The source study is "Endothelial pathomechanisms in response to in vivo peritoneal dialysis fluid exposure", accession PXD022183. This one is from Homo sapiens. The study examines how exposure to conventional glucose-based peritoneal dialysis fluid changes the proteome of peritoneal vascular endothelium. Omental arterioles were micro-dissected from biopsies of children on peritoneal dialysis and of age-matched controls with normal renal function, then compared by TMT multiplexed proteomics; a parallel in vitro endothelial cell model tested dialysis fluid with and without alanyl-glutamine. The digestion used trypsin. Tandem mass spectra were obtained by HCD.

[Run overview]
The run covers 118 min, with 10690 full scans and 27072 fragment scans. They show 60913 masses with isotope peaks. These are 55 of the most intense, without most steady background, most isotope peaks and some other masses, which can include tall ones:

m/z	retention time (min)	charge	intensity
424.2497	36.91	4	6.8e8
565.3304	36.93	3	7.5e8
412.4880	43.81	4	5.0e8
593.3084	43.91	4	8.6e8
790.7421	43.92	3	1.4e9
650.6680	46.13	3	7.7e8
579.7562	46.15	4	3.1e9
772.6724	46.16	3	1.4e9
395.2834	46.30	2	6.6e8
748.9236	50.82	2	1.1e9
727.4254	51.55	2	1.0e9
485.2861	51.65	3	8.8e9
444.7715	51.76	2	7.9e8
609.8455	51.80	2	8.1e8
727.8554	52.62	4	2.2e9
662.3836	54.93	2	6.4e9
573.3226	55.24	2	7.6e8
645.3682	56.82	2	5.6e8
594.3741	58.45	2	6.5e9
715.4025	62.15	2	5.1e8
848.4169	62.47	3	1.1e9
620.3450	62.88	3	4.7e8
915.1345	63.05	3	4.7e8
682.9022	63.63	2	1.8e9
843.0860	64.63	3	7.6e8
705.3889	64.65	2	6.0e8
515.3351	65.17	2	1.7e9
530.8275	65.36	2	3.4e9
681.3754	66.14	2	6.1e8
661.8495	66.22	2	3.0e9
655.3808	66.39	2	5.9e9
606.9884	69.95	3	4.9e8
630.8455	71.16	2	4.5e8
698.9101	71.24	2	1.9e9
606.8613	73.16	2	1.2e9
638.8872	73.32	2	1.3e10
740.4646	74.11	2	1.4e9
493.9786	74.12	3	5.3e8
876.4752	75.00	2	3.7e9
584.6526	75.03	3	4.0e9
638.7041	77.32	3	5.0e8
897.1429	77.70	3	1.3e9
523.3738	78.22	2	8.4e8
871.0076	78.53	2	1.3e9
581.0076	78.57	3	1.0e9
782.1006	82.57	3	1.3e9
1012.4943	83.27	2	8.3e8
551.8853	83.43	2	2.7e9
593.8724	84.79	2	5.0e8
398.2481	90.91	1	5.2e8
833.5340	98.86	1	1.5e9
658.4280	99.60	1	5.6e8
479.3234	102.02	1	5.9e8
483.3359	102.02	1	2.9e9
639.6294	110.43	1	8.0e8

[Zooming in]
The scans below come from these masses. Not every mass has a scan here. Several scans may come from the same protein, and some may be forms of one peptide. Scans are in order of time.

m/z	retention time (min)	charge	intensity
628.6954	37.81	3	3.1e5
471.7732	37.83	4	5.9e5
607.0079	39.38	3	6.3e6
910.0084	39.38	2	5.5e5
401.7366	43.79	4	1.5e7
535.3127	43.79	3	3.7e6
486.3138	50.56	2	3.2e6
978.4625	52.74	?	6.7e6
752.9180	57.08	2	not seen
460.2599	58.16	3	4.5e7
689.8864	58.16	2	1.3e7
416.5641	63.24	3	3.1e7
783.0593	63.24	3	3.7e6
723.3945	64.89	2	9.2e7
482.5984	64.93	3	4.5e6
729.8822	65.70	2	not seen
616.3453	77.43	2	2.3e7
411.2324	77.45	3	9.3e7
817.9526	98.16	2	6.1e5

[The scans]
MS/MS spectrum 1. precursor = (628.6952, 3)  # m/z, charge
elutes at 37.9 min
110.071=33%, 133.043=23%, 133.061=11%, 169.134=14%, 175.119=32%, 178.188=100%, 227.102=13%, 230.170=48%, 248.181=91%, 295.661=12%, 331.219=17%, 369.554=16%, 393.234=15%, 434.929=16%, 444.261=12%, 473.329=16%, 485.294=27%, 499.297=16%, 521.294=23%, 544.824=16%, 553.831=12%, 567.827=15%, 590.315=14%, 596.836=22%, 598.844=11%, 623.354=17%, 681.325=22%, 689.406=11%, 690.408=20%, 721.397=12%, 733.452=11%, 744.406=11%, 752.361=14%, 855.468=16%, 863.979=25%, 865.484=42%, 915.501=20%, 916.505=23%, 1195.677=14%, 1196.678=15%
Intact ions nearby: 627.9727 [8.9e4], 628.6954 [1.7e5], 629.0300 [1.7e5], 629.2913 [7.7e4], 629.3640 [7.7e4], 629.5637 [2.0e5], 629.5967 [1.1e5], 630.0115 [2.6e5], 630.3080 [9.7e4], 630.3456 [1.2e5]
Assignments:
110.071  imm H
175.119  y1
230.170  cleaved tag
331.219  b1
485.294  y6++
689.406  b5
733.452  y4
915.501  b7
916.505  b7 isotope
1195.677  y8
1196.678  y8 isotope
Possible identities:
1) (tmt)-TLSGTPEVHSNK(tmt)R: probable
Protein: Collagen alpha-3(VI) chain (COL6A3, P12111)

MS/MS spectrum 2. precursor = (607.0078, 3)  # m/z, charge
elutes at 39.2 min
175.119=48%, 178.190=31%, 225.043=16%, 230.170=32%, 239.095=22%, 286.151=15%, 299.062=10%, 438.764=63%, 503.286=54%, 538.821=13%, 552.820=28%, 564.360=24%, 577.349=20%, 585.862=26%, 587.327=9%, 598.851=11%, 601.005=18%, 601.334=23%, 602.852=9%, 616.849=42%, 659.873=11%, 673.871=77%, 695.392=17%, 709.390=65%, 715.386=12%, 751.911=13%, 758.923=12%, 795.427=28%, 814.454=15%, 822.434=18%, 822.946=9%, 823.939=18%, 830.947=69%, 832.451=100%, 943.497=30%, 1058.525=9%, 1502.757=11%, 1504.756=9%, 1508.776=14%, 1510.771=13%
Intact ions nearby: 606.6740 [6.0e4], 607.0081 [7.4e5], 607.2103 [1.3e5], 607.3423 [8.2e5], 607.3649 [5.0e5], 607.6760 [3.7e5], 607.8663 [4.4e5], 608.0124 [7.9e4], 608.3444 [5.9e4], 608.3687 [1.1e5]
Assignments:
175.119  y1
230.170  cleaved tag
286.151  y2-NH3
438.764  b4++
503.286  b5++
552.820  b6++
587.327  y5
601.005  prec-H2O+++
601.334  prec-NH3+++
616.849  b7++
673.871  b8++
709.390  b9++
715.386  y6
751.911  y11++
758.923  b10++
814.454  y7
822.946  b11++
943.497  y8
1058.525  y9
Possible identities:
1) (tmt)-SSK(tmt)DEVQNAVQR: secure
Protein: Collagen alpha-3(VI) chain (COL6A3, P12111)

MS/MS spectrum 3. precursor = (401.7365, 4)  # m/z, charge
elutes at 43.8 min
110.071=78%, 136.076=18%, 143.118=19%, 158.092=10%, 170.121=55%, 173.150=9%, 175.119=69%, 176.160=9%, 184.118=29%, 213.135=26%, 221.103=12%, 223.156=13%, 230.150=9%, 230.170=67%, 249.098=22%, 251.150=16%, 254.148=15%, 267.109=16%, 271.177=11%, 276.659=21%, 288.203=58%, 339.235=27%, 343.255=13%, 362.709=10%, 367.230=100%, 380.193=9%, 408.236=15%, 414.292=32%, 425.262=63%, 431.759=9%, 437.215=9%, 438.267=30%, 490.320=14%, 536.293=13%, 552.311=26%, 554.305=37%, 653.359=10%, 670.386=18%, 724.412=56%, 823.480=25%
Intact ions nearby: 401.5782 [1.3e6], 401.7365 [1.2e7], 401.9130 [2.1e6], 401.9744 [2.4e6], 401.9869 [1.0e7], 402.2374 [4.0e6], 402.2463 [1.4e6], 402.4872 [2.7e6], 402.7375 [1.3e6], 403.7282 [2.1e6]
Assignments:
110.071  imm H
158.092  y1-NH3
175.119  y1
213.135  y3++
223.156  int(HL-CO)
230.170  cleaved tag
249.098  int(EH-H2O)
251.150  int(HL)
267.109  int(EH)
271.177  y2-NH3
288.203  y2
362.709  y6++
380.193  int(LEH)
408.236  y3-NH3
425.262  y3
431.759  b6-H2O++
437.215  int(GLEH)
536.293  y4-H2O
554.305  y4
724.412  y6
823.480  y7
Possible identities:
1) HANTK(tmt)VGLEHLR: secure
Protein: Collagen alpha-3(VI) chain (COL6A3, P12111)

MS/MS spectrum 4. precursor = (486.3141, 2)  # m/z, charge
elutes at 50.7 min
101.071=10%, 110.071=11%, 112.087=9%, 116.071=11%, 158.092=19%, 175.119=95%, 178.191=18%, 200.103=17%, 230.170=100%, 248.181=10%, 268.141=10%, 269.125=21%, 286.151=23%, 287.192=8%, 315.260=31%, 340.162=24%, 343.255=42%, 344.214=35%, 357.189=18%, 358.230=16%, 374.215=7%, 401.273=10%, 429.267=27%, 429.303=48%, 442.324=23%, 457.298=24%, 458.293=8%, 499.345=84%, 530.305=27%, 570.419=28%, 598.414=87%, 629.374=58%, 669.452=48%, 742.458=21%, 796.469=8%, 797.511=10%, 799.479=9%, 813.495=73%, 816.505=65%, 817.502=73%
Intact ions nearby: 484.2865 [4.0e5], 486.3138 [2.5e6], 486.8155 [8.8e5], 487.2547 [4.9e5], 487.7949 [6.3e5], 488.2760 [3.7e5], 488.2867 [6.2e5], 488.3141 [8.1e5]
Assignments:
101.071  imm Q
112.087  imm R-NH3
158.092  y1-NH3
175.119  y1
200.103  int(AQ)
230.170  cleaved tag
286.151  y2-NH3
315.260  a1
343.255  b1
357.189  y3-NH3
374.215  y3
442.324  b2
499.345  b3
530.305  y5
570.419  a4
598.414  b4
629.374  y6
669.452  b5
797.511  b6
Possible identities:
1) (tmt)-IVGVAQR: secure
Protein: Collagen alpha-3(VI) chain (COL6A3, P12111)

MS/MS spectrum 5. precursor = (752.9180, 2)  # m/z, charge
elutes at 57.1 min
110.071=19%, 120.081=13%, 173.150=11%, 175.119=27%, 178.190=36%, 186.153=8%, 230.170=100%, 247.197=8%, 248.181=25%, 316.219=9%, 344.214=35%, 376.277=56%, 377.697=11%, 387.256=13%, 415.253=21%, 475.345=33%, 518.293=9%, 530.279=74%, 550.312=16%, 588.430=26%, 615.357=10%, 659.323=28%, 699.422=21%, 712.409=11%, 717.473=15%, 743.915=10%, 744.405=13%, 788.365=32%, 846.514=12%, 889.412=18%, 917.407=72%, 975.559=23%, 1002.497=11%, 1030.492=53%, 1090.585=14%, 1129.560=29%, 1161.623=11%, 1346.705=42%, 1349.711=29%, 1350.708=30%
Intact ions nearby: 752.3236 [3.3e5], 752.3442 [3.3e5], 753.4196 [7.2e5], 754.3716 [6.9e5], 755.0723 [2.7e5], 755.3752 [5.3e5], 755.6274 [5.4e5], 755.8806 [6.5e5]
Assignments:
230.170  cleaved tag
316.219  a1
344.214  b1
376.277  y1
387.256  a2
415.253  b2
475.345  y2
530.279  b3
588.430  y3
659.323  b4
717.473  y4
743.915  prec-H2O++
744.405  prec-NH3++
788.365  b5
846.514  y5
889.412  a6
917.407  b6
975.559  y6
1002.497  a7
1030.492  b7
1090.585  y7
1129.560  b8
1161.623  y8
Possible identities:
1) (tmt)-NADQ(deam)EELVK(tmt): secure
Protein: Collagen alpha-3(VI) chain (COL6A3, P12111)

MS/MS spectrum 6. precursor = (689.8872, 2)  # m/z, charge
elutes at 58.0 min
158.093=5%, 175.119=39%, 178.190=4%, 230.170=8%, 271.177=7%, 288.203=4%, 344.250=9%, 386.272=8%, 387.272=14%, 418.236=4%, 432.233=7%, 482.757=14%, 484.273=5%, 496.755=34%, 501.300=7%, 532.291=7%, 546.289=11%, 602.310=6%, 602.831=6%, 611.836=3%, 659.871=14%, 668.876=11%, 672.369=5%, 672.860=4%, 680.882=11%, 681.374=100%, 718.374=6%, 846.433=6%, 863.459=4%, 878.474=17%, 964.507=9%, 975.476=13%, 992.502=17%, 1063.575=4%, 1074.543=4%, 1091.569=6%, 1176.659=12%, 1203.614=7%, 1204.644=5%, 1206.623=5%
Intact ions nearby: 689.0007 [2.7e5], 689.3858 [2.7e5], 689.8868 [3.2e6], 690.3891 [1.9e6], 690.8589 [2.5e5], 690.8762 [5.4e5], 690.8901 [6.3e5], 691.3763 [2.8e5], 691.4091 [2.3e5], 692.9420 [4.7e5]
Assignments:
158.093  y1-NH3
175.119  y1
230.170  cleaved tag
271.177  y2-NH3
288.203  y2
386.272  b1
387.272  y3
432.233  b5++
484.273  b2-NH3
496.755  b6++
501.300  b2
546.289  b7++
602.831  b8++
680.882  prec-H2O++
681.374  prec-NH3++
718.374  b4-NH3
846.433  b5-NH3
863.459  b5
878.474  y7
964.507  a6
975.476  b6-NH3
992.502  b6
1063.575  a7
1074.543  b7-NH3
1091.569  b7
1176.659  a8
1204.644  b8
Possible identities:
1) (tmt)-RDSFQEVLR: secure
Protein: Collagen alpha-3(VI) chain (COL6A3, P12111)

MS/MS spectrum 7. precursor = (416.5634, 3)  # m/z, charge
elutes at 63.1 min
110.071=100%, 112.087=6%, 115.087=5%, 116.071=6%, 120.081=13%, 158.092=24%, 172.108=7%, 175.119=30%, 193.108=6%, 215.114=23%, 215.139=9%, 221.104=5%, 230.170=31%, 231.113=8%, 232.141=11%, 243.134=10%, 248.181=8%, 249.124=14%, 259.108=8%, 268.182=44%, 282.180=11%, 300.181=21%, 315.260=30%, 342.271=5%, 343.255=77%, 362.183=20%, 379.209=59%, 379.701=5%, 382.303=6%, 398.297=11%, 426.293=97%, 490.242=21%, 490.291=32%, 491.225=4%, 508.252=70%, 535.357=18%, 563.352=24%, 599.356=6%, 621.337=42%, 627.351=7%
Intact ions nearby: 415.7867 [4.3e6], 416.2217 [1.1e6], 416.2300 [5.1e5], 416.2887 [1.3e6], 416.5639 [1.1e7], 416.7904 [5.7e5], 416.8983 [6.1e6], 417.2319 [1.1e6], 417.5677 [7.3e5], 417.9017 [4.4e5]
Assignments:
110.071  imm H
112.087  imm R-NH3
120.081  imm F
158.092  y1-NH3
175.119  y1
215.114  y2-NH3
215.139  int(LE-CO)
230.170  cleaved tag
232.141  y2
243.134  int(LE)
315.260  a1
343.255  b1
362.183  y3-NH3
379.209  y3
379.701  y6++
426.293  b2-CH4SO
490.242  y4-H2O
490.291  b2
491.225  y4-NH3
508.252  y4
563.352  b3-CH4SO
599.356  a3
621.337  y5
627.351  b3
Possible identities:
1) (tmt)-LM(ox)HLEFGR: secure
Protein: Collagen alpha-3(VI) chain (COL6A3, P12111)

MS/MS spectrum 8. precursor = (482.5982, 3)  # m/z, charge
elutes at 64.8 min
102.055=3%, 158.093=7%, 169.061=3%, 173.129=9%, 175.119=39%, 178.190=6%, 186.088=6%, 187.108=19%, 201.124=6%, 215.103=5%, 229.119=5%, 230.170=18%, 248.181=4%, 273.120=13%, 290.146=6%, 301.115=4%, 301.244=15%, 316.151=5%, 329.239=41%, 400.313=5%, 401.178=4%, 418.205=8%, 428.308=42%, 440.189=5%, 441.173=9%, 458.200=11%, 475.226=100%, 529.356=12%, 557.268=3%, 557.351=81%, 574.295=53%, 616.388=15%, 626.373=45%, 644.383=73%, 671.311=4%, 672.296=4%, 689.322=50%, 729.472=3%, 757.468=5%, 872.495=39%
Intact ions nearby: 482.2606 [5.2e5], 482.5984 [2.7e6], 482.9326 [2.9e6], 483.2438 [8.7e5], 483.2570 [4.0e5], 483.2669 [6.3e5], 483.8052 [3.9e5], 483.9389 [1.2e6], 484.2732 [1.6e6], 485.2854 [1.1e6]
Assignments:
102.055  imm E
158.093  y1-NH3
173.129  int(SL-CO)
175.119  y1
186.088  int(GQ)
187.108  int(DV-CO)
201.124  int(SL)
215.103  int(DV)
229.119  int(VE)
230.170  cleaved tag
273.120  y2-NH3
290.146  y2
301.115  int(GQD)
301.244  a1
316.151  int(VES)
329.239  b1
400.313  a2
401.178  y3-NH3
418.205  y3
428.308  b2
458.200  y4-NH3
475.226  y4
529.356  a3
557.268  y5-NH3
557.351  b3
574.295  y5
616.388  a4
626.373  b4-H2O
644.383  b4
671.311  y6-H2O
672.296  y6-NH3
689.322  y6
729.472  a5
757.468  b5
872.495  b6
Possible identities:
1) (tmt)-VVESLDVGQDR: secure
Protein: Collagen alpha-3(VI) chain (COL6A3, P12111)

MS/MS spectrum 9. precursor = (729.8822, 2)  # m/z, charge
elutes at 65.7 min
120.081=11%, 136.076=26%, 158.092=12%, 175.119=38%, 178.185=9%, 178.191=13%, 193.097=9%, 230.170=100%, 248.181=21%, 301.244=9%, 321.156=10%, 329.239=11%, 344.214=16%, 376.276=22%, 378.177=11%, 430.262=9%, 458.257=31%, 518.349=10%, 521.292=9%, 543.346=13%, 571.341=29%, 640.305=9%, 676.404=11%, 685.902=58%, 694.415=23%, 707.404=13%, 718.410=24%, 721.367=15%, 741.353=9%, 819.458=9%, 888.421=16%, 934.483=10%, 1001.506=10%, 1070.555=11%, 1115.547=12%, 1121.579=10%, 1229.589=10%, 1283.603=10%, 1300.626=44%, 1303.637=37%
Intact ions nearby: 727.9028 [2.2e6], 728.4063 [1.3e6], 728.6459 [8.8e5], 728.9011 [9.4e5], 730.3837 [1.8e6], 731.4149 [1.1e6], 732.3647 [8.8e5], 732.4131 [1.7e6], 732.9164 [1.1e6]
Assignments:
120.081  imm F
136.076  imm Y
158.092  y1-NH3
175.119  y1
230.170  cleaved tag
321.156  y2-NH3
344.214  b1
378.177  y3-NH3
430.262  a2
458.257  b2
543.346  a3
571.341  b3
640.305  y6
718.410  b4
721.367  prec-NH3++
741.353  y7
819.458  b5
888.421  y8
1001.506  y9
1115.547  y10
1121.579  b9
Possible identities:
1) (tmt)-NNLFTSSAGYR: secure
Protein: Collagen alpha-3(VI) chain (COL6A3, P12111)

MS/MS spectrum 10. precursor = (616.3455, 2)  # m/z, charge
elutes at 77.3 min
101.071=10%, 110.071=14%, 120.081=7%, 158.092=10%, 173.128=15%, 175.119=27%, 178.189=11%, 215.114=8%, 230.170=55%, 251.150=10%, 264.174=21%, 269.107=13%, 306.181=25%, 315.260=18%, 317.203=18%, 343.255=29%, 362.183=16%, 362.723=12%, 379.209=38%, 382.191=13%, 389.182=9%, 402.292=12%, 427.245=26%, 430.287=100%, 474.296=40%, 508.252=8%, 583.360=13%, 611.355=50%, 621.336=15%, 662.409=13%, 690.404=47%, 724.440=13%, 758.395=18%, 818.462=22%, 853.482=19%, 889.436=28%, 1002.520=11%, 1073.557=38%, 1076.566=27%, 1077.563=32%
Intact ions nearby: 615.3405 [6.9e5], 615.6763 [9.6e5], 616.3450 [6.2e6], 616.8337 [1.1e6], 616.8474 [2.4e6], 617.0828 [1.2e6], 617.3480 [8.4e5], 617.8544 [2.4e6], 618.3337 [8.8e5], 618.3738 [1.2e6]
Against scan 7, this peptide measures about 15.99 Da lighter. The peaks in common include that scan's b1, y1, y3, y4 and y5. Shifted by that mass: that scan's b2 to 474.296, b3 to 611.355.
Assignments:
110.071  imm H
120.081  imm F
158.092  y1-NH3
175.119  y1
215.114  y2-NH3
230.170  cleaved tag
251.150  int(HL)
269.107  int(MH)
315.260  a1
343.255  b1
362.183  y3-NH3
362.723  b4++
379.209  y3
382.191  int(MHL)
427.245  b5++
474.296  b2
508.252  y4
583.360  a3
611.355  b3
621.336  y5
724.440  b4
758.395  y6
853.482  b5
889.436  y7
Possible identities:
1) (tmt)-LMHLEFGR: secure
Protein: Collagen alpha-3(VI) chain (COL6A3, P12111)

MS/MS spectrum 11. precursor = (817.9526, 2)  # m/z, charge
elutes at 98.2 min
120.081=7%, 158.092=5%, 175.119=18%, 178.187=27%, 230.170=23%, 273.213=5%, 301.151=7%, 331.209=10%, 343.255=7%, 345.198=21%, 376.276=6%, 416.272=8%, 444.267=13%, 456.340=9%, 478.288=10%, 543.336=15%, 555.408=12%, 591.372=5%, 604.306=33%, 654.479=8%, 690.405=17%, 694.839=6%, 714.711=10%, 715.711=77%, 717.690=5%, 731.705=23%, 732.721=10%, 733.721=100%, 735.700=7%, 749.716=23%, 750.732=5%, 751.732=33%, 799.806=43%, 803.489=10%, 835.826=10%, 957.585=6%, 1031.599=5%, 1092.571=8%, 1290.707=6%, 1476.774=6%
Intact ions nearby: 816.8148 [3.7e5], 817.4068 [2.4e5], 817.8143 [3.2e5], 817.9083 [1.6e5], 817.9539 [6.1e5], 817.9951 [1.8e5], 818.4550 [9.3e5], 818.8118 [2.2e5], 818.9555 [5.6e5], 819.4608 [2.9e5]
Assignments:
120.081  imm F
158.092  y1-NH3
175.119  y1
230.170  cleaved tag
331.209  y3
345.198  b1
416.272  a2
444.267  b2
543.336  b3
604.306  y6
690.405  b4
803.489  b5
1031.599  b7
1092.571  y10
1290.707  y12
Possible identities:
1) (tmt)-DVVFLLDGSEGVR: secure
Protein: Collagen alpha-3(VI) chain (COL6A3, P12111)

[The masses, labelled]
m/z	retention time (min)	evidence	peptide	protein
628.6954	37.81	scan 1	(tmt)-TLSGTPEVHSNK(tmt)R	COL6A3
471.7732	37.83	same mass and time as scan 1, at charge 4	(tmt)-TLSGTPEVHSNK(tmt)R	COL6A3
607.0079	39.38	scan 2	(tmt)-SSK(tmt)DEVQNAVQR	COL6A3
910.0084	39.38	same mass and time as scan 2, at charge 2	(tmt)-SSK(tmt)DEVQNAVQR	COL6A3
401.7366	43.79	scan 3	HANTK(tmt)VGLEHLR	COL6A3
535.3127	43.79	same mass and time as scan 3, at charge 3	HANTK(tmt)VGLEHLR	COL6A3
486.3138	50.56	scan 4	(tmt)-IVGVAQR	COL6A3
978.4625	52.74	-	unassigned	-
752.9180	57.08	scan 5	(tmt)-NADQ(deam)EELVK(tmt)	COL6A3
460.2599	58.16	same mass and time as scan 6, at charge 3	(tmt)-RDSFQEVLR	COL6A3
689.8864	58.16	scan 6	(tmt)-RDSFQEVLR	COL6A3
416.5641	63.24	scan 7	(tmt)-LM(ox)HLEFGR	COL6A3
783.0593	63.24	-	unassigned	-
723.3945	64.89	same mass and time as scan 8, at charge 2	(tmt)-VVESLDVGQDR	COL6A3
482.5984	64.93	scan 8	(tmt)-VVESLDVGQDR	COL6A3
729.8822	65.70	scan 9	(tmt)-NNLFTSSAGYR	COL6A3
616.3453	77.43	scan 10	(tmt)-LMHLEFGR	COL6A3
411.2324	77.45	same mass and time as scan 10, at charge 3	(tmt)-LMHLEFGR	COL6A3
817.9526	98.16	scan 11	(tmt)-DVVFLLDGSEGVR	COL6A3

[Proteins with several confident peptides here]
- Scans 1, 2, 3, 4, 5, 6, 7, 8, 9, 10 and 11: 10 peptides of Collagen alpha-3(VI) chain (COL6A3, P12111). These scans cover residues 419-425, 534-544, 626-638, 1029-1041, 1054-1064, 1290-1301, 1372-1380, 1652-1660, 1716-1727 and 1991-1998 of its 3177 residues.